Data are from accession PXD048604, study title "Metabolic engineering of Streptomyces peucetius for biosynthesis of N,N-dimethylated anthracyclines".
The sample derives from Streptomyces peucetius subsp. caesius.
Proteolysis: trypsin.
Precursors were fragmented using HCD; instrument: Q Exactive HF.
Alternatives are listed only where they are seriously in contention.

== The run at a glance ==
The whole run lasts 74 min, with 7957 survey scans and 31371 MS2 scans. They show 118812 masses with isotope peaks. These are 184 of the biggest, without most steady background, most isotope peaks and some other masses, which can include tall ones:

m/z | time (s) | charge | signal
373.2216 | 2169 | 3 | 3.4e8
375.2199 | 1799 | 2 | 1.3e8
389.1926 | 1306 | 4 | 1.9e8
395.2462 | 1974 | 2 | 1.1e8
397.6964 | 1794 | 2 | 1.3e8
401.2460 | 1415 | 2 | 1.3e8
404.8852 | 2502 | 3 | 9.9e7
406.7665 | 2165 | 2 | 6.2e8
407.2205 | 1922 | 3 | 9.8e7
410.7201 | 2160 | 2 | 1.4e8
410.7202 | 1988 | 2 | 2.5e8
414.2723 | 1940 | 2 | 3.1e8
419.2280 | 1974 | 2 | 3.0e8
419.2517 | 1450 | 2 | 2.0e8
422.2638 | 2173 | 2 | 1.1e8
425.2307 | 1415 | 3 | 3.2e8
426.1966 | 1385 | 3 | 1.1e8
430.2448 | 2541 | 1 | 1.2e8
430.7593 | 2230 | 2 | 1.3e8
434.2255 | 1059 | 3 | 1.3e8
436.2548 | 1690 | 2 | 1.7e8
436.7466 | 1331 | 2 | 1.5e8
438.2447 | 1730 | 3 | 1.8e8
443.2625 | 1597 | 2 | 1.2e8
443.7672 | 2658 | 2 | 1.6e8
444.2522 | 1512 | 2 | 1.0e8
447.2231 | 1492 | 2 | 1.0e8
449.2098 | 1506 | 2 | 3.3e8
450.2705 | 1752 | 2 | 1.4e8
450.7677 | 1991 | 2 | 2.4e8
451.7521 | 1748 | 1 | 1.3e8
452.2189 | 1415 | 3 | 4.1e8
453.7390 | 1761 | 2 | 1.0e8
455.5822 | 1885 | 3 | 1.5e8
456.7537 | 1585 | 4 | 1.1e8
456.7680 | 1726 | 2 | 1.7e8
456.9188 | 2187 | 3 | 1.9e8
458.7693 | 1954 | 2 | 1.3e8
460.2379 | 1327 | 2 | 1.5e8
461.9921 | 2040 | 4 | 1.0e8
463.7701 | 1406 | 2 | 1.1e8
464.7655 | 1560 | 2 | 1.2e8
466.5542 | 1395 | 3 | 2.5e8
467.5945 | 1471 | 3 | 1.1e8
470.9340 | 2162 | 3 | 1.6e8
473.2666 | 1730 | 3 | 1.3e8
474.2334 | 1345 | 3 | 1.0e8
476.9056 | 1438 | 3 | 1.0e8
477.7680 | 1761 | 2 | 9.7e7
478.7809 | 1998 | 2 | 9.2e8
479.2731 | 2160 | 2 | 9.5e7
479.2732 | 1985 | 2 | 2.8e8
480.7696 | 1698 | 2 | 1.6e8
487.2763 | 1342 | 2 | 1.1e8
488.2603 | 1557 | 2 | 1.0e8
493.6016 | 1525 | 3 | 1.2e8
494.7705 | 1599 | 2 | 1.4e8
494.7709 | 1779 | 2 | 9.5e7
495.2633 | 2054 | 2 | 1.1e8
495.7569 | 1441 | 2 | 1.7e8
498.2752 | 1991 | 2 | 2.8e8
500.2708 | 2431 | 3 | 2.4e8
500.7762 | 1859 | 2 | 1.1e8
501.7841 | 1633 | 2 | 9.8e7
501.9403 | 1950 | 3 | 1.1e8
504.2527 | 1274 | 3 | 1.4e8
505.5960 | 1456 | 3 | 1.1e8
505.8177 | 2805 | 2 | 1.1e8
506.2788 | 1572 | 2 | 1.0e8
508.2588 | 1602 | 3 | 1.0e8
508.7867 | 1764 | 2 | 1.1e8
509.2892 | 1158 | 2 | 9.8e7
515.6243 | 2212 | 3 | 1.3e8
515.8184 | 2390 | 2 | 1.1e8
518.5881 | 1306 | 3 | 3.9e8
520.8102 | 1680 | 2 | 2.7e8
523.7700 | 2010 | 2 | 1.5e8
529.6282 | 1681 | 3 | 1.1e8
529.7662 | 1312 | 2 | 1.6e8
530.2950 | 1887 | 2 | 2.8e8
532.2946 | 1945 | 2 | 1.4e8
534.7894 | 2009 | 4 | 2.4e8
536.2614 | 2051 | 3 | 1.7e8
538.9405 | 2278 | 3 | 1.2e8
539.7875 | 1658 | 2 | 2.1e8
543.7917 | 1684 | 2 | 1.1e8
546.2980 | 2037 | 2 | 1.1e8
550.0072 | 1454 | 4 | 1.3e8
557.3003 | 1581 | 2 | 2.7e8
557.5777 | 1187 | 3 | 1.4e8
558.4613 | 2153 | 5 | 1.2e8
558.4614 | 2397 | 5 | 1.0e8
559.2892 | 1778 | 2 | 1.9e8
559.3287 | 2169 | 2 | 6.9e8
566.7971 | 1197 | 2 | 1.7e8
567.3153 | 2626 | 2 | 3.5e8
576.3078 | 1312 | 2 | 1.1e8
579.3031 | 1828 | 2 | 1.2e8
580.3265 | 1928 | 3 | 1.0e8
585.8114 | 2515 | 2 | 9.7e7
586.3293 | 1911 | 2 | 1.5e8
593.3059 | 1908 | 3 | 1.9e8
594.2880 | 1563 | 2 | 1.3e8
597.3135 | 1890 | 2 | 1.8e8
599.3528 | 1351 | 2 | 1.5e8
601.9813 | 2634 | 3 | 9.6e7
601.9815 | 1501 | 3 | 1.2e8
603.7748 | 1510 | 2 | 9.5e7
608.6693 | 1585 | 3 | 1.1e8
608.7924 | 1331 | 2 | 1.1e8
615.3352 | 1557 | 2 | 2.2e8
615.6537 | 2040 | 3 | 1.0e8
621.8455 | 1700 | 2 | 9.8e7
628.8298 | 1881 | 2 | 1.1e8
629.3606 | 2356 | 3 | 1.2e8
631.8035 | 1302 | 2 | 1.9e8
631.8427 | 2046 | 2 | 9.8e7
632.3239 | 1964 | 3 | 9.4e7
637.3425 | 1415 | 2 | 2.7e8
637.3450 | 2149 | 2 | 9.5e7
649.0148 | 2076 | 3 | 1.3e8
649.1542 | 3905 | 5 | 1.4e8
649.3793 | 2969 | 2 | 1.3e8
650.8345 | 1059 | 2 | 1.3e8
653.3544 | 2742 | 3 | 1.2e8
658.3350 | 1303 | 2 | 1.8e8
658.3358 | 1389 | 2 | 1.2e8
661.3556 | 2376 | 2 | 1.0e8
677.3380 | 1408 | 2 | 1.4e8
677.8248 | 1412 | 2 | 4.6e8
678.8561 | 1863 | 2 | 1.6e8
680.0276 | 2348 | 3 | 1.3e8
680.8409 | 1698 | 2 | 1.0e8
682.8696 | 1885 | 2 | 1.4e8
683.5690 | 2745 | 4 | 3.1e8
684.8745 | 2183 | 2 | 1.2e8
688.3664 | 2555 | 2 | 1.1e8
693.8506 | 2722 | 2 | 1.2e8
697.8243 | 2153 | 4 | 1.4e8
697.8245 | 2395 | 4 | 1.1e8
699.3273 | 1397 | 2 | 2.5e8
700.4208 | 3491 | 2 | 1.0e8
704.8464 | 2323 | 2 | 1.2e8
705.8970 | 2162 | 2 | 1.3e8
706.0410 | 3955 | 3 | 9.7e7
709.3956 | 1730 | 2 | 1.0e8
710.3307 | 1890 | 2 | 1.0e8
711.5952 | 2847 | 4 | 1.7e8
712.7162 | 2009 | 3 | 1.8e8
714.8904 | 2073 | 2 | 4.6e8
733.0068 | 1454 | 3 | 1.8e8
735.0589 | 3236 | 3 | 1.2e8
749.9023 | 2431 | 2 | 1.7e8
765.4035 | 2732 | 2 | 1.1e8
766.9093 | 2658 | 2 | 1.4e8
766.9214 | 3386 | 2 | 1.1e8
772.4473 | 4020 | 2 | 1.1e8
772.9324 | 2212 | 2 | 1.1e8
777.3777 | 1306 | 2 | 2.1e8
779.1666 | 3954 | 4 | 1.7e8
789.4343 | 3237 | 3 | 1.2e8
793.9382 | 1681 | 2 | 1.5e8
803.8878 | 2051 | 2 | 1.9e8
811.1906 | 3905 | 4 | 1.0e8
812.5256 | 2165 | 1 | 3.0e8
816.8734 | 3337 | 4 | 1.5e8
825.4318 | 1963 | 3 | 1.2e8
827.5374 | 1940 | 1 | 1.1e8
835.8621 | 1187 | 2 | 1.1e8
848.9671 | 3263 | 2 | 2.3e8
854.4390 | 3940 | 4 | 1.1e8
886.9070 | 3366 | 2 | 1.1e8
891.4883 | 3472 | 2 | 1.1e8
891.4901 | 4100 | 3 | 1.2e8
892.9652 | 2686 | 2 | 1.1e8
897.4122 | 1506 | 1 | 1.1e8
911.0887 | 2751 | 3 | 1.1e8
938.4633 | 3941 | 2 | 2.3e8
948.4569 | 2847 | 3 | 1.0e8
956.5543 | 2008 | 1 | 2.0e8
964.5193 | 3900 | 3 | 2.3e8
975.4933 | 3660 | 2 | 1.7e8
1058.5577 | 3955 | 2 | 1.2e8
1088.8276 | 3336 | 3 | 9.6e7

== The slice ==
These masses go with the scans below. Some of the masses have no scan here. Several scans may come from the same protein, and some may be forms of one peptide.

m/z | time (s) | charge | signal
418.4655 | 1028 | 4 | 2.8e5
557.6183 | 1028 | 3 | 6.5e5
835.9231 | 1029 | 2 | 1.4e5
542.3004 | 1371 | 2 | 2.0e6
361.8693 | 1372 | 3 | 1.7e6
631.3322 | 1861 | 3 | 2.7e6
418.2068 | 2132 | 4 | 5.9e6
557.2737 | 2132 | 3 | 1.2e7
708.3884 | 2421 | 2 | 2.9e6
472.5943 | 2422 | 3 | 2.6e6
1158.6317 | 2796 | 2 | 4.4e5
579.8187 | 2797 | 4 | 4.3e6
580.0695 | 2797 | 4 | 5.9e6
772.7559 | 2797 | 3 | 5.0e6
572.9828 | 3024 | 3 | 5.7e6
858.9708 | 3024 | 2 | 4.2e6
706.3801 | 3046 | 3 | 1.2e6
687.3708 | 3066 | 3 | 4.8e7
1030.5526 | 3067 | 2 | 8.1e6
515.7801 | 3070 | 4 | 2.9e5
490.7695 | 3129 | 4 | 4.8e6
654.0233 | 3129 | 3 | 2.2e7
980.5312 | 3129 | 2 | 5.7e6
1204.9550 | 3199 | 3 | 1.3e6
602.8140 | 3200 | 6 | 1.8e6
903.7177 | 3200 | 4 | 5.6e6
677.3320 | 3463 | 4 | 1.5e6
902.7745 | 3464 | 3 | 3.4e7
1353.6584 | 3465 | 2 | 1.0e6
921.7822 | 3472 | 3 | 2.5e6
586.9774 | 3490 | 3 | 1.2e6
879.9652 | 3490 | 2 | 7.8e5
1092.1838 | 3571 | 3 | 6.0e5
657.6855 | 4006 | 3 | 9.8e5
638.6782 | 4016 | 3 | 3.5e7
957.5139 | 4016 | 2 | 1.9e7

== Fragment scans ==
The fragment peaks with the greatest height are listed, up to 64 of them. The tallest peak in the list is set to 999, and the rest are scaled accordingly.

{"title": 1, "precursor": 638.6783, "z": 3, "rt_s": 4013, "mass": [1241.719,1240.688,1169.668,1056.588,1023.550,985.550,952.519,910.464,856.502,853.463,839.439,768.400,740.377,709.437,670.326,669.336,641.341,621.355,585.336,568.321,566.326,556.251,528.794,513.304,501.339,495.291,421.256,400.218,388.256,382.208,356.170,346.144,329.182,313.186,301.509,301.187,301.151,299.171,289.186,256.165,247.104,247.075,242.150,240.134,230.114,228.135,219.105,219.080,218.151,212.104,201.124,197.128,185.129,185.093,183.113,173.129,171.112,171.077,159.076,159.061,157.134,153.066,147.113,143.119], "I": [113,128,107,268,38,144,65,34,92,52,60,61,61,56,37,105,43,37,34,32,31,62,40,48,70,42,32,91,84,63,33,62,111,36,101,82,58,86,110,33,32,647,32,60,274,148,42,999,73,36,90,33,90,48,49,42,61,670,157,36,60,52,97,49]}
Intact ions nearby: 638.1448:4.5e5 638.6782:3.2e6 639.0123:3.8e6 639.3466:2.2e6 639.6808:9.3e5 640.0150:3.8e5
Plausible peptides:
1. DMVTGAVALAEFAHIVAAK, 99%
Source protein: Fructose-bisphosphate aldolase (fbaA, A0ABY6I8X1)
Matched peaks:
143.119  int AV-CO
147.113  y1
157.134  int AL-CO
159.076  int TG
171.112  int AV
185.129  int AL
201.124  y2-NH3
212.104  int TGA-H2O
218.151  y2
219.080  a2
228.135  int GAV
230.114  int TGA
242.150  int AVA
247.075  b2
256.165  int ALA
289.186  y3
299.171  int GAVA
329.182  int VTGA
346.144  b3
356.170  int FAH
388.256  y4
421.256  int AHIV
501.339  y5
528.794  y10²⁺
585.336  y11²⁺
709.437  y7
856.502  y8
985.550  y9
1056.588  y10
1169.668  y11

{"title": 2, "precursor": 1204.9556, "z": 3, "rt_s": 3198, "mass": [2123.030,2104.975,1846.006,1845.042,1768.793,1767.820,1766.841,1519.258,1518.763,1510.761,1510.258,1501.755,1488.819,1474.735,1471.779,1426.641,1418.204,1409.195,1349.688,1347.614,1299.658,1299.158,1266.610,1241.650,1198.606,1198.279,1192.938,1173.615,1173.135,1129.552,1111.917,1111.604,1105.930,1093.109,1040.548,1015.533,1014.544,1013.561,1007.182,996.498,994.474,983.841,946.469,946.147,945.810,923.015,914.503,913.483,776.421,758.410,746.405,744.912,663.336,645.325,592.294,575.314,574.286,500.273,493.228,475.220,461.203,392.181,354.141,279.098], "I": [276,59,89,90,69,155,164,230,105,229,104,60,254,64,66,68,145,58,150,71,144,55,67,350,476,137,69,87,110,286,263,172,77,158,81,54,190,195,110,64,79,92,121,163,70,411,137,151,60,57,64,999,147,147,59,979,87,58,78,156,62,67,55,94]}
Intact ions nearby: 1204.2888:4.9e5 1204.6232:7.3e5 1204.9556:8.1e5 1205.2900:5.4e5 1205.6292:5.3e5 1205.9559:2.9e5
Plausible peptides:
1. YDITVALHTDHC(+57.02)PKDKLDGYVRPLLDISAER isolated at M+2, 99%
Source protein: Fructose-bisphosphate aldolase (fbaA, A0ABY6I8X1)
Matched peaks:
279.098  b2
354.141  int HTD
392.181  b3
475.220  b4-H2O
493.228  b4
574.286  b5-H2O
575.314  y5
592.294  b5
645.325  b6-H2O
663.336  b6
744.912  y13²⁺
758.410  b7-H2O
776.421  b7
913.483  b8
914.503  y16-NH3²⁺
923.015  y16²⁺
1013.561  y9
1093.109  y19²⁺
1129.552  b10
1173.135  y20²⁺
1198.279  parent-H2O³⁺
1198.606  parent-NH3³⁺
1241.650  y21²⁺
1266.610  b11
1299.158  y22²⁺
1299.658  b22²⁺
1349.688  y23²⁺
1409.195  y24-H2O²⁺
1418.204  y24²⁺
1426.641  b12
1471.779  y13-NH3
1474.735  y25²⁺
1488.819  y13
1501.755  y26-NH3²⁺
1510.258  y26²⁺
1510.761  y26²⁺ iso1
1518.763  b26²⁺
1519.258  b26²⁺ iso1
1766.841  b15
1845.042  y16
2123.030  b18

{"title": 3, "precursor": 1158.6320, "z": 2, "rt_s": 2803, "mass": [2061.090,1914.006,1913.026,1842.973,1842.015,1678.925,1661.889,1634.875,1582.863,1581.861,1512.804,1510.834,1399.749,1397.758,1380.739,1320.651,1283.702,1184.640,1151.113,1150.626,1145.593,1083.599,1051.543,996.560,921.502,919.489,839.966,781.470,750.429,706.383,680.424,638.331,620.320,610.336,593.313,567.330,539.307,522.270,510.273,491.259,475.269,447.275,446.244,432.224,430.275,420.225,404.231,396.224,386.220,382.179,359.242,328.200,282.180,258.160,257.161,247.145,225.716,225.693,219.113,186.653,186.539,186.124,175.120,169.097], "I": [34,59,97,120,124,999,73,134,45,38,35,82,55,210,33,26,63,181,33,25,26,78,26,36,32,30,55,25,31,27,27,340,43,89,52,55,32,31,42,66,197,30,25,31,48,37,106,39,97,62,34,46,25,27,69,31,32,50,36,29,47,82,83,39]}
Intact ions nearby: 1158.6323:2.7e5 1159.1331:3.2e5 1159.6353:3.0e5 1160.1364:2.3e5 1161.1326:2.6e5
Plausible peptides:
1. AGKFAYPAINVTSSQTLHAALR, 99%
Source protein: Fructose-bisphosphate aldolase (fbaA, A0ABY6I8X1)
Matched peaks:
169.097  int PA
175.120  y1
186.124  int GK
219.113  int FA
257.161  b3
282.180  int PAI
359.242  y3
382.179  int FAY
386.220  b4-H2O
396.224  int PAIN
404.231  b4
430.275  y4
447.275  a5
475.269  b5
510.273  int KFAY
567.330  y5
610.336  a6
620.320  b6-H2O
638.331  b6
680.424  y6
781.470  y7
839.966  y16²⁺
919.489  b9
921.502  y17²⁺
996.560  y9
1083.599  y10
1184.640  y11
1283.702  y12
1380.739  y13-NH3
1397.758  y13
1510.834  y14
1581.861  y15
1582.863  y15 iso1
1661.889  y16-NH3
1678.925  y16
1842.015  y17
1913.026  y18

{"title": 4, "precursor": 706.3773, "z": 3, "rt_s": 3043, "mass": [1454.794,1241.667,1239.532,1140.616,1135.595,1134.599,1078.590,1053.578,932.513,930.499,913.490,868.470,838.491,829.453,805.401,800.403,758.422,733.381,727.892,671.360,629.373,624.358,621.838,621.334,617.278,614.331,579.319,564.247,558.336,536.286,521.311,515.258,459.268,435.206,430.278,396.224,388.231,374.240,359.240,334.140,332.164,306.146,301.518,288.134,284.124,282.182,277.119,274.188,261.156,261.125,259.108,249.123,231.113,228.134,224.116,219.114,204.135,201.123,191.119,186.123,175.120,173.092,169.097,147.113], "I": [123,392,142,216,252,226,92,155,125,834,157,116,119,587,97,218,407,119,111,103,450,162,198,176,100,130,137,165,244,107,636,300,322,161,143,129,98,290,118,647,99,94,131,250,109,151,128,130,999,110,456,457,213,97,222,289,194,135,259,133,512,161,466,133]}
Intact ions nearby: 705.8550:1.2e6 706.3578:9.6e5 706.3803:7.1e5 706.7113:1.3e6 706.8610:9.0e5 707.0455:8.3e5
Against scan 3, this peptide measures about 199.14 Da lighter. The peaks in common include scan 3's y1, y3 and y4.
Plausible peptides:
1. FAYPAINVTSSQTLH(+57.02)AALR, 90%
Source protein: Fructose-bisphosphate aldolase (fbaA, A0ABY6I8X1)
Matched peaks:
175.120  y1
191.119  a2
219.114  b2
359.240  y3
430.278  y4
579.319  y16³⁺
621.334  y11²⁺
621.838  y11²⁺ iso1
624.358  y5
727.892  y13²⁺
838.491  y7
868.470  y16²⁺
1053.578  y9
1140.616  y10
1241.667  y11

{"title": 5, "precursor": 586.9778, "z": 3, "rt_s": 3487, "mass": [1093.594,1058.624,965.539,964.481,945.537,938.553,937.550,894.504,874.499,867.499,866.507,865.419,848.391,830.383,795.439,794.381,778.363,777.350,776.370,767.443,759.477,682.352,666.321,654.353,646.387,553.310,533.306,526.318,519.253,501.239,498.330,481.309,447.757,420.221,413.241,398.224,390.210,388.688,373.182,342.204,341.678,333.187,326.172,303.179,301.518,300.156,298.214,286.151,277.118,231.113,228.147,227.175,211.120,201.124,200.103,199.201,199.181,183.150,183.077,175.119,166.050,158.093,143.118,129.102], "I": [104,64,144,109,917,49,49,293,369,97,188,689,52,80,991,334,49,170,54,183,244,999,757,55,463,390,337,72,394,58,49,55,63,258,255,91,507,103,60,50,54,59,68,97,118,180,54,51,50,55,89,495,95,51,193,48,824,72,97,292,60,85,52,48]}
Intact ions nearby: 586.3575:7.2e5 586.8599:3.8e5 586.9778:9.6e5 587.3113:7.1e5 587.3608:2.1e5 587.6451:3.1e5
Plausible peptides:
1. ARPIDELVAQFESGAR, 99%
Matched peaks:
158.093  y1-NH3
175.119  y1
200.103  int AQ
211.120  b2-NH3
228.147  b2
277.118  int FE
286.151  y3-NH3
303.179  y3
326.172  int PID
341.678  b6²⁺
342.204  int ELV
373.182  y4-NH3
388.688  y7-H2O²⁺
390.210  y4
398.224  b7²⁺
447.757  b8²⁺
501.239  y5-H2O
519.253  y5
553.310  b5
654.353  a6
666.321  y6
682.352  b6
767.443  a7
776.370  y7-H2O
777.350  y7-NH3
794.381  y7
795.439  b7
848.391  y8-NH3
865.419  y8
866.507  a8
894.504  b8
937.550  a9
938.553  a9 iso1
964.481  y9
965.539  b9
1093.594  b10
Likely interfering peptide: LLADILISASR (2+, m/z 586.36): b2 227.175, b3 298.214, y3 333.187, b4 413.241, y4 420.221, y5 533.306, y6 646.387, y7 759.477, y8 874.499, y9 945.537, y10 1058.624

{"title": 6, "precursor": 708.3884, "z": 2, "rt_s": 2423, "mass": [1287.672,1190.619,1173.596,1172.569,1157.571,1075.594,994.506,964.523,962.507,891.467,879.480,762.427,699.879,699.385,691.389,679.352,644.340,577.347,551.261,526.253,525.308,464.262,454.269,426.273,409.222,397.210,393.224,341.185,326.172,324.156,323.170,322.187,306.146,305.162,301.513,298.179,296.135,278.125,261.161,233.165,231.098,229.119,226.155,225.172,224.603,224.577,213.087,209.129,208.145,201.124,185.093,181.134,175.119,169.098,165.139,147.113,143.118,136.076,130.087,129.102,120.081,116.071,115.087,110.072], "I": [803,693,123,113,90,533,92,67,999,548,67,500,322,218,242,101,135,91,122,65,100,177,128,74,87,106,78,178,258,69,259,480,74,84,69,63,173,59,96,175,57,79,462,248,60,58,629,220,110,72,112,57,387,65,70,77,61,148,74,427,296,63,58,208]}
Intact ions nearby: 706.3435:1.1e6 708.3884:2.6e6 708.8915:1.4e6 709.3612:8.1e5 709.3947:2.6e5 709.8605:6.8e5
Plausible peptides:
1. KPDIAEANIAAFR, 99%
Matched peaks:
120.081  imm. F
175.119  y1
185.093  int PD-CO
201.124  int DI-CO
208.145  b2-H2O
209.129  b2-NH3
213.087  int PD
226.155  b2
229.119  int DI
305.162  y2-NH3
322.187  y2
323.170  b3-H2O
324.156  b3-NH3
326.172  int PDI
341.185  b3
393.224  y3
397.210  int PDIA
426.273  a4
454.269  b4
464.262  y4
525.308  b5
526.253  int PDIAE
577.347  y5
644.340  y12²⁺
691.389  y6
699.385  parent-H2O²⁺
699.879  parent-NH3²⁺
762.427  y7
891.467  y8
962.507  y9
1075.594  y10
1173.596  y11-NH3
1190.619  y11
1287.672  y12

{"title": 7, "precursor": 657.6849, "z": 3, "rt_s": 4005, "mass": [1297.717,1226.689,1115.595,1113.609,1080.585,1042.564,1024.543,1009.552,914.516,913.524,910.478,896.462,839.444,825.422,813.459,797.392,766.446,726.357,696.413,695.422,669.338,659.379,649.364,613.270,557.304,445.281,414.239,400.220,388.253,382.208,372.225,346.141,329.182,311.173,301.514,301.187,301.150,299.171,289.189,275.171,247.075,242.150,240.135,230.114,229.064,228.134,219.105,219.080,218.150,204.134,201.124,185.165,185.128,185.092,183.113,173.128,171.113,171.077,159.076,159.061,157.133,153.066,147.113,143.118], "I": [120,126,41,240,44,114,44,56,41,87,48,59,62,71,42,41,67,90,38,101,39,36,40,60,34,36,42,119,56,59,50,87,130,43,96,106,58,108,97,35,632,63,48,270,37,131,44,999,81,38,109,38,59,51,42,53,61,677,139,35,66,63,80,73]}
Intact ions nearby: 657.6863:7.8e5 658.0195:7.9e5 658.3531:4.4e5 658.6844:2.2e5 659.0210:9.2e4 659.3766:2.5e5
Against scan 1, this peptide measures about 57.02 Da heavier. The peaks in common include scan 1's b2, b3, y1, y2, y3 and y4. Moved by the same mass, divided by the ion's charge: scan 1's y7 to 766.446, y8 to 913.524, y9 to 1042.564, y10 to 1113.609, y10²⁺ to 557.304.
Plausible peptides:
1. DMVTGAVALAEFAH(+57.02)IVAAK, 70%
Source protein: Fructose-bisphosphate aldolase (fbaA, A0ABY6I8X1), if the peptide is right
Matched peaks:
143.118  int AV-CO
147.113  y1
157.133  int AL-CO
159.076  int TG
171.113  int AV
185.128  int AL
201.124  y2-NH3
218.150  y2
219.080  a2
228.134  int GAV
229.064  b2-H2O
230.114  int TGA
242.150  int AVA
247.075  b2
289.189  y3
299.171  int GAVA
329.182  int VTGA
346.141  b3
388.253  y4
557.304  y10²⁺
649.364  y12²⁺
695.422  y6
766.446  y7
813.459  y16²⁺
913.524  y8
1024.543  y9-H2O
1042.564  y9
1113.609  y10
1226.689  y11
1297.717  y12

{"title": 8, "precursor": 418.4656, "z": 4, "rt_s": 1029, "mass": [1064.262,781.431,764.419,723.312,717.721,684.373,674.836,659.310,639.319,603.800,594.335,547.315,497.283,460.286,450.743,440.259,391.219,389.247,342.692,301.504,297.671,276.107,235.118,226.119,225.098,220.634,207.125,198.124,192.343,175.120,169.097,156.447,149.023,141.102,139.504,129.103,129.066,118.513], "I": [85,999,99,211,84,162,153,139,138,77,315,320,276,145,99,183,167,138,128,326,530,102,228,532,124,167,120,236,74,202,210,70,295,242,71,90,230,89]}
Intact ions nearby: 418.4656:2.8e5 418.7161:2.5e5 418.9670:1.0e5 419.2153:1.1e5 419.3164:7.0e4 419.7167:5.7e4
Plausible peptides:
1. PQPAANSSHPHSATLR, 99%
Matched peaks:
141.102  int PA-CO
169.097  int PA
175.120  y1
198.124  a2
207.125  int HP-CO
225.098  int SH
226.119  b2
235.118  int HP
342.692  y6²⁺
389.247  y3
391.219  y7²⁺
450.743  y8-H2O²⁺
460.286  y4
547.315  y5
603.800  y11²⁺
639.319  y12²⁺
674.836  y13²⁺
684.373  y6
781.431  y7

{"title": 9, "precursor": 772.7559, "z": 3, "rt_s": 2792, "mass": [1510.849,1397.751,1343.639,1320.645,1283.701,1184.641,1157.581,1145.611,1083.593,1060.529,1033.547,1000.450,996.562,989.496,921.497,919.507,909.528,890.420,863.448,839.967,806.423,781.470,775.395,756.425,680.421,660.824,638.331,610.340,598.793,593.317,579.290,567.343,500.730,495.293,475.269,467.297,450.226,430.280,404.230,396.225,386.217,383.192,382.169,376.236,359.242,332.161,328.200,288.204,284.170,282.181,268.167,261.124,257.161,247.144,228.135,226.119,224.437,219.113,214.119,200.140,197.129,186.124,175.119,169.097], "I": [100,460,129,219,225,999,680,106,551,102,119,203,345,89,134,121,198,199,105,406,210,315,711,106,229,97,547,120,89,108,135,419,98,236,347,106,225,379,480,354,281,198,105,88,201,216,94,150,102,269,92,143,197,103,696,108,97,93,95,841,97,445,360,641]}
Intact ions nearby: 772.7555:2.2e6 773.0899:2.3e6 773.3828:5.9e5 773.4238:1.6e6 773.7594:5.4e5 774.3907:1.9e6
The same neutral mass as scan 3, at another charge and at about the same time. The peaks in common include scan 3's y9, y10, y11, y12, y13, y14, y16²⁺ and y17²⁺.
Plausible peptides:
1. AGKFAYPAINVTSSQTLHAALR, 99%
Source protein: Fructose-bisphosphate aldolase (fbaA, A0ABY6I8X1)
Matched peaks:
169.097  int PA
175.119  y1
186.124  int GK
200.140  int IN-CO
214.119  int NV
219.113  int FA
228.135  int IN
257.161  b3
261.124  int YP
282.181  int PAI
284.170  y5²⁺
288.204  y2
332.161  int AYP
359.242  y3
376.236  a4
386.217  b4-H2O
396.225  int PAIN
404.230  b4
430.280  y4
475.269  b5
495.293  int PAINV
567.343  y5
610.340  a6
638.331  b6
680.421  y6
781.470  y7
806.423  b8
839.967  y16²⁺
909.528  y8
919.507  b9
921.497  y17²⁺
996.562  y9
1033.547  b10
1083.593  y10
1184.641  y11
1283.701  y12
1397.751  y13
1510.849  y14

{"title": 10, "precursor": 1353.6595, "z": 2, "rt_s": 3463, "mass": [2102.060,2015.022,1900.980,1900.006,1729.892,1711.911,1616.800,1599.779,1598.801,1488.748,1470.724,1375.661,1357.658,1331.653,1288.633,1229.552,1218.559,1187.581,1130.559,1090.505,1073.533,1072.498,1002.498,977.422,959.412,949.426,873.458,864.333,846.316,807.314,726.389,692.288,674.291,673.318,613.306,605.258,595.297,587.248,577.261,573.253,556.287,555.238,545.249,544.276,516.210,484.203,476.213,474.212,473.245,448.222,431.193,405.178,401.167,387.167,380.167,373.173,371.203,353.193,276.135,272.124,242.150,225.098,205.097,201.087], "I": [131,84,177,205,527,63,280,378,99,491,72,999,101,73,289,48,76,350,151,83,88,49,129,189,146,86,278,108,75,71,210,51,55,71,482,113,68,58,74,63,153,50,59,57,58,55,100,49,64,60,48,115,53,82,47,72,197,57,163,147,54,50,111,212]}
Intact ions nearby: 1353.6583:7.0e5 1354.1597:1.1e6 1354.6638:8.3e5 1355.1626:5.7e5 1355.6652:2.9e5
Plausible peptides:
1. GFAEAESDGIIQISTGGAEFLGGQHSK, 99%
Source protein: Fructose-bisphosphate aldolase (fbaA, A0ABY6I8X1)
Matched peaks:
201.087  int AE
205.097  b2
225.098  int HS
242.150  int IQ
272.124  int AEA
276.135  b3
353.193  y3-H2O
371.203  y3
373.173  int SDGI
380.167  int GGQH
387.167  b4-H2O
401.167  int AEAE
405.178  b4
448.222  a5
476.213  b5
556.287  y5
577.261  a6
587.248  b6-H2O
595.297  y6-H2O
605.258  b6
613.306  y6
692.288  b7
726.389  y7
807.314  b8
846.316  b9-H2O
864.333  b9
873.458  y8
949.426  a10
959.412  b10-H2O
977.422  b10
1002.498  y9
1072.498  b11-H2O
1073.533  y10
1090.505  b11
1130.559  y11
1187.581  y12
1218.559  b12
1288.633  y13
1331.653  b13
1357.658  y14-H2O
1375.661  y14
1470.724  y15-H2O
1488.748  y15
1598.801  y16-H2O
1599.779  y16-NH3
1616.800  y16
1729.892  y17
1900.006  y19
2015.022  y20
2102.060  y21

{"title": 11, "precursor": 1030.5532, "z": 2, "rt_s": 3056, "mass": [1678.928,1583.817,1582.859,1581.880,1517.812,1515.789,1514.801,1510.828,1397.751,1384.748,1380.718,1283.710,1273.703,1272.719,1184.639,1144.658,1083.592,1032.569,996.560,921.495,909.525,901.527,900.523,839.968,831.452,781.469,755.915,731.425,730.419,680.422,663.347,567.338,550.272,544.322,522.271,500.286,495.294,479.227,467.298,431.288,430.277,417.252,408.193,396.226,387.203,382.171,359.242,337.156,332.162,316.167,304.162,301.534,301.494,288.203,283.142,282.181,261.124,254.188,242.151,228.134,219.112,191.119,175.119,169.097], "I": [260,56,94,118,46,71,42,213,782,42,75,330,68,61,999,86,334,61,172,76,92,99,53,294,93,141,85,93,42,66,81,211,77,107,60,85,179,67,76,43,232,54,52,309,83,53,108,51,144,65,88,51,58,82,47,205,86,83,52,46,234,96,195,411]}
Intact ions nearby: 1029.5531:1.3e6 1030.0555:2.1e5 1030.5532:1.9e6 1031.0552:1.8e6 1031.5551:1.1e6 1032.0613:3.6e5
Against scan 4, the neutral mass is about 57.02 Da lighter. The peaks in common include scan 4's b2, y1, y3 and y4. Shifted by that mass: that scan's y5 to 567.338, y7 to 781.469, y9 to 996.560, y10 to 1083.592, y11 to 1184.639.
Plausible peptides:
1. FAYPAINVTSSQTLHAALR, 99%
Source protein: Fructose-bisphosphate aldolase (fbaA, A0ABY6I8X1)
Matched peaks:
169.097  int PA
175.119  y1
191.119  a2
219.112  b2
228.134  int IN
261.124  int YP
282.181  int PAI
288.203  y2
332.162  int AYP
359.242  y3
382.171  b3
396.226  int PAIN
430.277  y4
479.227  b4
495.294  int PAINV
522.271  a5
550.272  b5
567.338  y5
663.347  b6
680.422  y6
755.915  y14²⁺
781.469  y7
831.452  y16-NH3²⁺
839.968  y16²⁺
909.525  y8
921.495  y17²⁺
996.560  y9
1083.592  y10
1184.639  y11
1283.710  y12
1380.718  y13-NH3
1397.751  y13
1510.828  y14
1581.880  y15
1678.928  y16

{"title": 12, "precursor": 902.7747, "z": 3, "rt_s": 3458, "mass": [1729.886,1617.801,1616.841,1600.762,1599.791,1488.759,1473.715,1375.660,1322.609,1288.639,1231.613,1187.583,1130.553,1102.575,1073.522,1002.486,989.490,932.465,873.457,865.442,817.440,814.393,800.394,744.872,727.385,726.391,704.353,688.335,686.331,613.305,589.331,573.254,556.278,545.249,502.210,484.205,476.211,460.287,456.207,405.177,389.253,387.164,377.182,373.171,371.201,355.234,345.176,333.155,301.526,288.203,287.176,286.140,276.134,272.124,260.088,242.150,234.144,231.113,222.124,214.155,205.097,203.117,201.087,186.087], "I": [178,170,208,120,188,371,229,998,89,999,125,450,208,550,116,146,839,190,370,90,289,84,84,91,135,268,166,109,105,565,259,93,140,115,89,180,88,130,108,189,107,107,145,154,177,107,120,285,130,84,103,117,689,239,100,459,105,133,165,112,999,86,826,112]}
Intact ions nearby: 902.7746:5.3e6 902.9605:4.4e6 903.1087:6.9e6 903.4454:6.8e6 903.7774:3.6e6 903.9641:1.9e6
Same neutral mass as scan 10, in a different charge state and at about the same time. The peaks in common include that scan's y9, y10, y11, y12, y13, y14, y15 and y17.
Plausible peptides:
1. GFAEAESDGIIQISTGGAEFLGGQHSK, 99%
Source protein: Fructose-bisphosphate aldolase (fbaA, A0ABY6I8X1)
Matched peaks:
186.087  int GQ
201.087  int AE
205.097  b2
214.155  int IQ-CO
234.144  y2
242.150  int IQ
260.088  int SDG
272.124  int AEA
276.134  b3
286.140  int DGI
355.234  int IIQ
371.201  y3
373.171  int SDGI
377.182  a4
387.164  b4-H2O
405.177  b4
476.211  b5
556.278  y5
613.305  y6
688.335  y14²⁺
726.391  y7
744.872  y15²⁺
800.394  y16-NH3²⁺
865.442  y17²⁺
873.457  y8
1002.486  y9
1073.522  y10
1130.553  y11
1187.583  y12
1288.639  y13
1375.660  y14
1488.759  y15
1599.791  y16-NH3
1729.886  y17
Likely interfering peptide: ALFGQGELGDLDEATLR (2+, m/z 902.96): y2 288.203, y3 389.253, y4 460.287, y5 589.331, y6 704.353, y7 817.440, y8 932.465, y9 989.490, y10 1102.575, y11 1231.613, y14 1473.715

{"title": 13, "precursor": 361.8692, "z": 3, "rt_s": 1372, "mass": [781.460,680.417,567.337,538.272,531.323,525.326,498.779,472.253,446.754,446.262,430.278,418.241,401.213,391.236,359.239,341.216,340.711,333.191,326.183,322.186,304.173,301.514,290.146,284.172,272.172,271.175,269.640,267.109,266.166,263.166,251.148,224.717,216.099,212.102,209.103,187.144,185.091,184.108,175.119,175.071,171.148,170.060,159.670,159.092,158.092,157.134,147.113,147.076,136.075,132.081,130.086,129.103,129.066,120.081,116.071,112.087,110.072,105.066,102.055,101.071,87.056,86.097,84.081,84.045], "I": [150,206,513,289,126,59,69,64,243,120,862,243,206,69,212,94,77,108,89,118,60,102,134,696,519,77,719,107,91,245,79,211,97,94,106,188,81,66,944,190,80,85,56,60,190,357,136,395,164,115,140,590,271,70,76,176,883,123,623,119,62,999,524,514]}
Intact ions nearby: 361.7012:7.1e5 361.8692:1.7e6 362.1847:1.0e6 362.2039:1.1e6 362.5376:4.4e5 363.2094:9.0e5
Relative to scan 11, the neutral mass is about 976.51 Da lighter. The peaks in common include that scan's y1, y3, y4, y5, y6 and y7.
Plausible peptides:
1. SSQTLHAALR, 99%
Source protein: Fructose-bisphosphate aldolase (fbaA, A0ABY6I8X1)
Matched peaks:
84.045  imm. Q-NH3
86.097  imm. L/I
101.071  imm. Q
110.072  imm. H
112.087  imm. R-NH3
147.076  a2
158.092  y1-NH3
175.071  b2
175.119  y1
209.103  int HA
216.099  int SQ
251.148  int LH
271.175  y2-NH3
284.172  y5²⁺
322.186  int LHA
340.711  y6²⁺
359.239  y3
391.236  y7²⁺
430.278  y4
446.262  y8-H2O²⁺
446.754  y8-NH3²⁺
498.779  y9²⁺
567.337  y5
680.417  y6
781.460  y7

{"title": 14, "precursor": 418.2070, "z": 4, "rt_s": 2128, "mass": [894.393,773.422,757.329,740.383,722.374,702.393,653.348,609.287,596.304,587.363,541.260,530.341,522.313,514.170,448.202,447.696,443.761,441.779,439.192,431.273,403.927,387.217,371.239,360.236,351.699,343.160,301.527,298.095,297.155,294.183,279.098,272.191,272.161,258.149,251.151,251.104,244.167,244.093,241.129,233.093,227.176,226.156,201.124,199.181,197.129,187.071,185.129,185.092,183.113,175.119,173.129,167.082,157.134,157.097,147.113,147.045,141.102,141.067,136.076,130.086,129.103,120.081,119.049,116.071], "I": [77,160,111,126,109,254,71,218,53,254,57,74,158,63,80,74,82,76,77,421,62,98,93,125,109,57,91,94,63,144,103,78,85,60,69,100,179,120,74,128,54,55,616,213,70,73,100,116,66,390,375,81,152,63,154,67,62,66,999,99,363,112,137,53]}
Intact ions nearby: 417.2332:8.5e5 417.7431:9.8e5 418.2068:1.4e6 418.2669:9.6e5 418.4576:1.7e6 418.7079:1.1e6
Plausible peptides:
1. YDITVALHTDHC(+57.02)PK, 90%
Source protein: Fructose-bisphosphate aldolase (fbaA, A0ABY6I8X1)
Matched peaks:
129.103  y1-H2O
130.086  y1-NH3
136.076  imm. Y
147.113  y1
226.156  y2-H2O
244.167  y2
251.104  a2
272.161  int TVA
279.098  b2
439.192  y7-NH3²⁺
447.696  y7²⁺
448.202  y7²⁺ iso1
514.170  int TDHC(+57.02)
541.260  y4
757.329  y6
894.393  y7

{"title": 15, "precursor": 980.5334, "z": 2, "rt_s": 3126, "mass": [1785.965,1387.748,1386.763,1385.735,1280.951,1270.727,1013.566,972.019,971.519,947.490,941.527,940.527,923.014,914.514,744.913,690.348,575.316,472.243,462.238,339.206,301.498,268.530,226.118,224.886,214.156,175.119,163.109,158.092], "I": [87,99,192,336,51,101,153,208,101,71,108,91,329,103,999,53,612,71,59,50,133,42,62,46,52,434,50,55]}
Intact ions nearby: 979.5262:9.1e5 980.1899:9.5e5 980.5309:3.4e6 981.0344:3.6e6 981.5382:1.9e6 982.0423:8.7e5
Plausible peptides:
1. DKLDGYVRPLLDISAER, 90%
Source protein: Fructose-bisphosphate aldolase (fbaA, A0ABY6I8X1)
Matched peaks:
158.092  y1-NH3
175.119  y1
226.118  b2-H2O
339.206  b3-H2O
462.238  y4
472.243  b4
575.316  y5
690.348  y6
744.913  y13²⁺
914.514  y16-NH3²⁺
923.014  y16²⁺
947.490  b8
971.519  parent-H2O²⁺
972.019  parent-NH3²⁺
1013.566  y9
1270.727  b11
1385.735  b12
1785.965  b16

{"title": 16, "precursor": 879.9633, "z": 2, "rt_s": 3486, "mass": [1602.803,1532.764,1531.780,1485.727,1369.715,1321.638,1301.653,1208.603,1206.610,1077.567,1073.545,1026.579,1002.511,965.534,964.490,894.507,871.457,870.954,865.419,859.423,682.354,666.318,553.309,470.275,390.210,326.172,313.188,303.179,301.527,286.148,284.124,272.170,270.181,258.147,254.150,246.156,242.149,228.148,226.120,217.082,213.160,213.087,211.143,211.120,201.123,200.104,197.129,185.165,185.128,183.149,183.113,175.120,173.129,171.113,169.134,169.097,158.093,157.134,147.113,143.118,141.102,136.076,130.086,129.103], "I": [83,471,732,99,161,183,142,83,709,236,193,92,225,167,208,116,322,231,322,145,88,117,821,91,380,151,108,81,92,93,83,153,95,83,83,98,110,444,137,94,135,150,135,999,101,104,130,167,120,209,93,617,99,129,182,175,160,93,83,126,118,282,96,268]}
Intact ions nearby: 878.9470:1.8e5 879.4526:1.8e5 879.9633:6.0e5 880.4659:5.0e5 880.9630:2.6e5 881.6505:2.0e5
The same neutral mass as scan 5, in a different charge state and at about the same time. The peaks in common include scan 5's b8, b9, y1, y3, y4, y6, y8 and y9.
Plausible peptides:
1. ARPIDELVAQFESGAR, 99%
Matched peaks:
143.118  int VA-CO
158.093  y1-NH3
171.113  int VA
175.120  y1
183.149  int PI-CO
185.165  int LV-CO
200.104  int AQ
211.120  b2-NH3
211.143  int PI
213.160  int LV
217.082  int ES
228.148  b2
246.156  y2
286.148  y3-NH3
303.179  y3
326.172  int PID
390.210  y4
553.309  b5
666.318  y6
682.354  b6
865.419  y8
870.954  parent-H2O²⁺
871.457  parent-NH3²⁺
894.507  b8
964.490  y9
965.534  b9
1077.567  y10
1206.610  y11
1321.638  y12
1369.715  b12
1531.780  y14

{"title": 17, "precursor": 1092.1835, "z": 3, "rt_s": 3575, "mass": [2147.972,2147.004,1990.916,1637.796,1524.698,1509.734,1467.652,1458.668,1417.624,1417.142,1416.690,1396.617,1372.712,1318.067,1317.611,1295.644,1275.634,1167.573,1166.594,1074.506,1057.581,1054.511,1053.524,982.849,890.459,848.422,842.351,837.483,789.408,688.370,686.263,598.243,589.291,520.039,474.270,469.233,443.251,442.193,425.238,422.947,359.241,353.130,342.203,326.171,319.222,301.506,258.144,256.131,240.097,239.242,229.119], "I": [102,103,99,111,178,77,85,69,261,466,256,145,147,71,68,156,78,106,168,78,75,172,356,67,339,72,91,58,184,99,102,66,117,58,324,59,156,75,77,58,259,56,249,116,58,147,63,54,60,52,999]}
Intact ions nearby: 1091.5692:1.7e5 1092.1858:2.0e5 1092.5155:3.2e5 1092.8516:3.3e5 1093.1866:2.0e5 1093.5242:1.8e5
Plausible peptides:
1. VEITPTGGEEDGVSHEINDELYTTVDDALR, 50%
2. VEITPTGGEEDGVSHEINDELYTTVDDAIR, 50%
Source protein: Fructose-bisphosphate aldolase (fbaA, A0ABY6I8X1)
Matched peaks under the best match:
229.119  b2
256.131  int PTG
342.203  b3
359.241  y3
425.238  b4-H2O
442.193  int PTGGE
443.251  b4
474.270  y4
589.291  y5
688.370  y6
789.408  y7
890.459  y8
1053.524  y9
1166.594  y10
1295.644  y11
1317.611  y24²⁺
1458.668  b27²⁺
1524.698  y13
1637.796  y14
1990.916  y17
2147.004  y19

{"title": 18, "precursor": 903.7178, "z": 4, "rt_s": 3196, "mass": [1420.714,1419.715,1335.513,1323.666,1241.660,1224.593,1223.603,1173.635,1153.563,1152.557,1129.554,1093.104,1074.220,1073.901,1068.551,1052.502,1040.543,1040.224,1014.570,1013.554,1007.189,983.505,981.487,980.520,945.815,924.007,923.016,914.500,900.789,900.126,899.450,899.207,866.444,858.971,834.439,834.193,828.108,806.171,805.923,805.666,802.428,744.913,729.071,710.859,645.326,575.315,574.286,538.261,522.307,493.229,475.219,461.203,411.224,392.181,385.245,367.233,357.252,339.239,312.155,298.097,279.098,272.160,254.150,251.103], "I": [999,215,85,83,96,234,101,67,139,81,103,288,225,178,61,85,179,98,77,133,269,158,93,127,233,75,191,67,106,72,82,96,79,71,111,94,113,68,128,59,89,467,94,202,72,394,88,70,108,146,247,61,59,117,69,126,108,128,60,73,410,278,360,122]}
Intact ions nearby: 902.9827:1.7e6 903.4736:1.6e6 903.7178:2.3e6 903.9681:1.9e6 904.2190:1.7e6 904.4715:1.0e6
Plausible peptides:
1. YDITVALHTDHC(+57.02)PKDKLDGYVRPLLDISAER isolated at M+1, 99%
Source protein: Fructose-bisphosphate aldolase (fbaA, A0ABY6I8X1)
Matched peaks:
251.103  a2
254.150  int TVA-H2O
272.160  int TVA
279.098  b2
298.097  int HC(+57.02)
385.245  int ITVA
392.181  b3
475.219  b4-H2O
493.229  b4
574.286  b5-H2O
575.315  y5
645.326  b6-H2O
729.071  y19³⁺
744.913  y13²⁺
802.428  y14²⁺
805.666  y28⁴⁺
805.923  y28⁴⁺ iso1
806.171  y28⁴⁺ iso2
828.108  y21³⁺
858.971  y15²⁺
866.444  y22³⁺
899.207  parent-NH3⁴⁺
900.126  y23³⁺
914.500  y16-NH3²⁺
923.016  y16²⁺
945.815  y24³⁺
980.520  y17²⁺
983.505  y25³⁺
1007.189  y26³⁺
1013.554  y9
1073.901  y28³⁺
1093.104  y19²⁺
1129.554  b10
1241.660  y21²⁺

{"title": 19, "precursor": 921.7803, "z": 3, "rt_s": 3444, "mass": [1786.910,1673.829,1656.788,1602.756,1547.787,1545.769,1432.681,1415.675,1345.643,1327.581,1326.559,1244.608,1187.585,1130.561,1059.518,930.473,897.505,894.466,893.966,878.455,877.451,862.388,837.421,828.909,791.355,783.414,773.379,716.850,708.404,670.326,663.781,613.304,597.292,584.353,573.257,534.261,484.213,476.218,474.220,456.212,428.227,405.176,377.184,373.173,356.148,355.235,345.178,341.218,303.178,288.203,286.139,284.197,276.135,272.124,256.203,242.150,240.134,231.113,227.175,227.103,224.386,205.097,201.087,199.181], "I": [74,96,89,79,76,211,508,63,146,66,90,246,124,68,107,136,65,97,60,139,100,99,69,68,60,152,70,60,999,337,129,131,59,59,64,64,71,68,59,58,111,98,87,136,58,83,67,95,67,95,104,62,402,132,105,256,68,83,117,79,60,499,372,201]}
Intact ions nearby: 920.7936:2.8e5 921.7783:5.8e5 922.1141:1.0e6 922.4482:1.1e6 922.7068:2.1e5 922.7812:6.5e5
Relative to scan 10, this peptide measures about 57.01 Da heavier. Shared peaks include that scan's b2, b3, b4 and b5. Moved by the same mass: that scan's y3 to 428.227, y5 to 613.304, y6 to 670.326, y7 to 783.414, y8 to 930.473.
Plausible peptides:
1. GFAEAESDGIIQISTGGAEFLGGQH(+57.02)SK, 65%
2. GFAEAESDGIIQISTGGAEFLGGQHSK(+57.02), 5%
Source protein: Fructose-bisphosphate aldolase (fbaA, A0ABY6I8X1), if the peptide is right
Matched peaks under the best match:
199.181  int II-CO
201.087  int AE
205.097  b2
227.175  int II
242.150  int IQ
272.124  int AEA
276.135  b3
284.197  int GII
286.139  int DGI
355.235  int IIQ
373.173  int SDGI
377.184  a4
405.176  b4
428.227  y3
476.218  b5
613.304  y5
670.326  y6
716.850  y14²⁺
773.379  y15²⁺
783.414  y7
828.909  y16-NH3²⁺
837.421  y16²⁺
893.966  y17²⁺
894.466  y17²⁺ iso1
930.473  y8
1059.518  y9
1130.561  y10
1187.585  y11
1244.608  y12
1345.643  y13
1415.675  y14-NH3
1432.681  y14
1545.769  y15
1656.788  y16-NH3
1673.829  y16
1786.910  y17

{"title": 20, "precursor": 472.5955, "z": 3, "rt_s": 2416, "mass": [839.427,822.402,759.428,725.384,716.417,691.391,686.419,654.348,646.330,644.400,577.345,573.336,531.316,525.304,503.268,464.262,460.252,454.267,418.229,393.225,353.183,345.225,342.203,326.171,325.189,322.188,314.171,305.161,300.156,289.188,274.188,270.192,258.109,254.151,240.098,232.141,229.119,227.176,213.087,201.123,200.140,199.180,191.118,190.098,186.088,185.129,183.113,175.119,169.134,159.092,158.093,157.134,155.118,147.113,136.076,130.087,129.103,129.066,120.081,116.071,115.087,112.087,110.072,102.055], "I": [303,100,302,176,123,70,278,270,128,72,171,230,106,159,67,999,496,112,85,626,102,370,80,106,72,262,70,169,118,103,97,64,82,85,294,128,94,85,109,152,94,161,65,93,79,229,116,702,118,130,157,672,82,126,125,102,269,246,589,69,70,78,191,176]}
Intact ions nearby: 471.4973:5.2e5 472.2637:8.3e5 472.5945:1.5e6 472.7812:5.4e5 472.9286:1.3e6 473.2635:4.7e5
The same neutral mass as scan 6, at another charge and at about the same time. Recurring here: that scan's b4, b5, y1, y2, y3, y4, y5 and y6.
Plausible peptides:
1. KPDIAEANIAAFR, 99%
Matched peaks:
102.055  imm. E
112.087  imm. R-NH3
120.081  imm. F
157.134  int IA-CO
158.093  y1-NH3
175.119  y1
185.129  int IA
186.088  int AN
201.123  int DI-CO
213.087  int PD
229.119  int DI
254.151  b5-H2O²⁺
300.156  int DIA
305.161  y2-NH3
314.171  int IAE
322.188  y2
326.171  int PDI
393.225  y3
454.267  b4
464.262  y4
503.268  b10-H2O²⁺
525.304  b5
577.345  y5
654.348  b6
691.391  y6
725.384  b7
822.402  b8-NH3
839.427  b8

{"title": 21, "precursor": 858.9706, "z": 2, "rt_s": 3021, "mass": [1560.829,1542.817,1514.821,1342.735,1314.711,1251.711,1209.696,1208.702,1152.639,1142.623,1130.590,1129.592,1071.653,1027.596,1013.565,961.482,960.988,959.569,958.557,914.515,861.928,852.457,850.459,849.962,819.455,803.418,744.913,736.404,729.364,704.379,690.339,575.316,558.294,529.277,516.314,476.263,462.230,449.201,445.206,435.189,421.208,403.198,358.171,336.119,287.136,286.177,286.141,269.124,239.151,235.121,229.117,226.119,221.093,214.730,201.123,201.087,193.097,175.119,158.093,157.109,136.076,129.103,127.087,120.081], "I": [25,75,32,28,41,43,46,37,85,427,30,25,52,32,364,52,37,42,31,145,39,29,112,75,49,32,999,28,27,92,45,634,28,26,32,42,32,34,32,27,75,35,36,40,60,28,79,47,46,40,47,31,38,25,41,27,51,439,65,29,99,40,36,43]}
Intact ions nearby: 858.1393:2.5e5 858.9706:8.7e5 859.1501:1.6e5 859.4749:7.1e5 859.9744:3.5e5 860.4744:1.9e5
Against scan 15, this peptide measures about 243.13 Da lighter. Recurring here: that scan's y1, y4, y5, y6, y9 and y13²⁺. Shifted by that mass: scan 15's b4 to 229.117 (b2 here), b8 to 704.379 (b6 here), b11 to 1027.596 (b9 here), b12 to 1142.623 (b10 here), b16 to 1542.817 (b14 here).
Plausible peptides:
1. LDGYVRPLLDISAER, 99%
Source protein: Fructose-bisphosphate aldolase (fbaA, A0ABY6I8X1)
Matched peaks:
136.076  imm. Y
157.109  y1-H2O
158.093  y1-NH3
175.119  y1
193.097  int GY-CO
201.087  int AE
201.123  a2
221.093  int GY
229.117  b2
286.141  b3
287.136  y2-NH3
336.119  int DGY
358.171  y3-NH3
421.208  a4
435.189  int DGYV
445.206  y4-NH3
449.201  b4
462.230  y4
476.263  int GYVR
558.294  y5-NH3
575.316  y5
690.339  y6
704.379  b6
736.404  y13-NH3²⁺
744.913  y13²⁺
803.418  y7
849.962  parent-H2O²⁺
850.459  parent-NH3²⁺
914.515  b8
1013.565  y9
1027.596  b9
1142.623  b10
1152.639  y10-NH3
1251.711  y11-NH3
1342.735  b12
1514.821  a14
1542.817  b14

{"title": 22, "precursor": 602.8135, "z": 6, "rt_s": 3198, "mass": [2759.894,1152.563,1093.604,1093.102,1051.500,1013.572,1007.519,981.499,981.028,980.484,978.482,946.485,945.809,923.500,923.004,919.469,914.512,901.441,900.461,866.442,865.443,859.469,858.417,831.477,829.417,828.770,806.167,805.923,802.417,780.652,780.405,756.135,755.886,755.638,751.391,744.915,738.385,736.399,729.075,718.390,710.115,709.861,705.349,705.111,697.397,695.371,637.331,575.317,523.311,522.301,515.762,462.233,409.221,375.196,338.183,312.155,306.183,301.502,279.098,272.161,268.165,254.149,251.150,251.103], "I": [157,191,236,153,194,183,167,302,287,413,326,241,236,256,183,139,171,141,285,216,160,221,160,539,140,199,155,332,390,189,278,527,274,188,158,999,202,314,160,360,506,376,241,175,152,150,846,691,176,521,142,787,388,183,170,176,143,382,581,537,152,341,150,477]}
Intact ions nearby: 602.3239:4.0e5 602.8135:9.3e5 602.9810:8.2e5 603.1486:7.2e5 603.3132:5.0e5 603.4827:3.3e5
Plausible peptides:
1. YDITVALHTDHC(+57.02)PKDKLDGYVRPLLDISAER isolated at M+1, 90%
Source protein: Fructose-bisphosphate aldolase (fbaA, A0ABY6I8X1)
Matched peaks:
251.103  a2
254.149  int TVA-H2O
272.161  int TVA
279.098  b2
375.196  y3
462.233  y4
575.317  y5
729.075  y19³⁺
736.399  y13-NH3²⁺
744.915  y13²⁺
802.417  y14²⁺
866.442  y22³⁺
914.512  y16-NH3²⁺
923.004  y16²⁺
923.500  y16²⁺ iso1
945.809  y24³⁺
1013.572  y9
1093.102  y19²⁺
1093.604  y19²⁺ iso1

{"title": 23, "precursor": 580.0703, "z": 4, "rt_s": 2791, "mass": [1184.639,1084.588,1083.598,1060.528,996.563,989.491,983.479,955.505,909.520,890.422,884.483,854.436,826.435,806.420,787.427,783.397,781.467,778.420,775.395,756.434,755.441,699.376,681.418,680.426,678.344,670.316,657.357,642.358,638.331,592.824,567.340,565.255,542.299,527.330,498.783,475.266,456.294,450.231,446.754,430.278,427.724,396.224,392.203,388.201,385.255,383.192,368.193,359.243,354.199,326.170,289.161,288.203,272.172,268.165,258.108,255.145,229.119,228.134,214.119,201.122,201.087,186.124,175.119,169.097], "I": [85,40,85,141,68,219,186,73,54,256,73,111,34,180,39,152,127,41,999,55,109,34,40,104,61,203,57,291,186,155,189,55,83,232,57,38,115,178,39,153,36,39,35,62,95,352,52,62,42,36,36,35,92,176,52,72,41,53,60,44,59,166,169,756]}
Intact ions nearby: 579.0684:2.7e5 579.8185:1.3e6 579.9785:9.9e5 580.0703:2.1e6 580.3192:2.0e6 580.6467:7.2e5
Plausible peptides:
1. AGKFAYPAINVTSSQTLHAALR isolated at M+1, 99%
Source protein: Fructose-bisphosphate aldolase (fbaA, A0ABY6I8X1)
Matched peaks:
175.119  y1
288.203  y2
359.243  y3
368.193  b7²⁺
396.224  int PAIN
430.278  y4
446.754  y8-NH3²⁺
475.266  b5
498.783  y9²⁺
542.299  y10²⁺
567.340  y5
592.824  y11²⁺
638.331  b6
642.358  y12²⁺
680.426  y6
699.376  y13²⁺
778.420  a8
781.467  y7
806.420  b8
909.520  y8
996.563  y9
1083.598  y10
1184.639  y11

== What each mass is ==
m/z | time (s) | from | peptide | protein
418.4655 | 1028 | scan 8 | PQPAANSSHPHSATLR | -
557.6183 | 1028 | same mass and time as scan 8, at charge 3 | PQPAANSSHPHSATLR | -
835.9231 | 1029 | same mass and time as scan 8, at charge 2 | PQPAANSSHPHSATLR | -
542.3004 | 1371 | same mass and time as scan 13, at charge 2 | SSQTLHAALR | fbaA
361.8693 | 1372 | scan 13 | SSQTLHAALR | fbaA
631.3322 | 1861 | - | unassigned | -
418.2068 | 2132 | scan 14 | YDITVALHTDHC(+57.02)PK | fbaA
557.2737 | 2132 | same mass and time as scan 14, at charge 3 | YDITVALHTDHC(+57.02)PK | fbaA
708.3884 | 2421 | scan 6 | KPDIAEANIAAFR | -
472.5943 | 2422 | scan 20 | KPDIAEANIAAFR | -
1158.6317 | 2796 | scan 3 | AGKFAYPAINVTSSQTLHAALR | fbaA
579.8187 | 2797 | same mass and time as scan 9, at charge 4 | AGKFAYPAINVTSSQTLHAALR | fbaA
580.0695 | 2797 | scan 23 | AGKFAYPAINVTSSQTLHAALR isolated at M+1 | fbaA
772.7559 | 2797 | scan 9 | AGKFAYPAINVTSSQTLHAALR | fbaA
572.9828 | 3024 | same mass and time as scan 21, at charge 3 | LDGYVRPLLDISAER | fbaA
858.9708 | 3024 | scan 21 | LDGYVRPLLDISAER | fbaA
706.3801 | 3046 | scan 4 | FAYPAINVTSSQTLH(+57.02)AALR | fbaA
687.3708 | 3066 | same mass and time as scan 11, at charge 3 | FAYPAINVTSSQTLHAALR | fbaA
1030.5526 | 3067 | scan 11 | FAYPAINVTSSQTLHAALR | fbaA
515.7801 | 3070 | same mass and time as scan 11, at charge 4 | FAYPAINVTSSQTLHAALR | fbaA
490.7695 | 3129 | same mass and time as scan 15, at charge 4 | DKLDGYVRPLLDISAER | fbaA
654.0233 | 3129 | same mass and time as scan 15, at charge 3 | DKLDGYVRPLLDISAER | fbaA
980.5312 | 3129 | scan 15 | DKLDGYVRPLLDISAER | fbaA
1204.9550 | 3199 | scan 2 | YDITVALHTDHC(+57.02)PKDKLDGYVRPLLDISAER isolated at M+2 | fbaA
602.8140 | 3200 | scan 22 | YDITVALHTDHC(+57.02)PKDKLDGYVRPLLDISAER isolated at M+1 | fbaA
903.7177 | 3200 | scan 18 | YDITVALHTDHC(+57.02)PKDKLDGYVRPLLDISAER isolated at M+1 | fbaA
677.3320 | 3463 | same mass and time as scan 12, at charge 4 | GFAEAESDGIIQISTGGAEFLGGQHSK | fbaA
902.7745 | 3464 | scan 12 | GFAEAESDGIIQISTGGAEFLGGQHSK | fbaA
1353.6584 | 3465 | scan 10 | GFAEAESDGIIQISTGGAEFLGGQHSK | fbaA
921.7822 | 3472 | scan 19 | GFAEAESDGIIQISTGGAEFLGGQH(+57.02)SK (uncertain) | fbaA, if the peptide is right
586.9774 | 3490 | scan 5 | ARPIDELVAQFESGAR | -
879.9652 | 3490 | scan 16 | ARPIDELVAQFESGAR | -
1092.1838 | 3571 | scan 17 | VEITPTGGEEDGVSHEINDELYTTVDDALR (I or L uncertain) | fbaA
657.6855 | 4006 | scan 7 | DMVTGAVALAEFAH(+57.02)IVAAK (uncertain) | fbaA, if the peptide is right
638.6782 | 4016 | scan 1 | DMVTGAVALAEFAHIVAAK | fbaA
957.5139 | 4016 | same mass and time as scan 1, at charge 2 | DMVTGAVALAEFAHIVAAK | fbaA

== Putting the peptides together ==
- Scans 1, 2, 3, 4, 9, 10, 11, 12, 13, 14, 15, 17, 18, 21, 22 and 23: 10 peptides of Fructose-bisphosphate aldolase (fbaA, A0ABY6I8X1). These scans cover residues 18-116 and 160-189 of its 340 residues. Scans 7 and 19 may belong here too.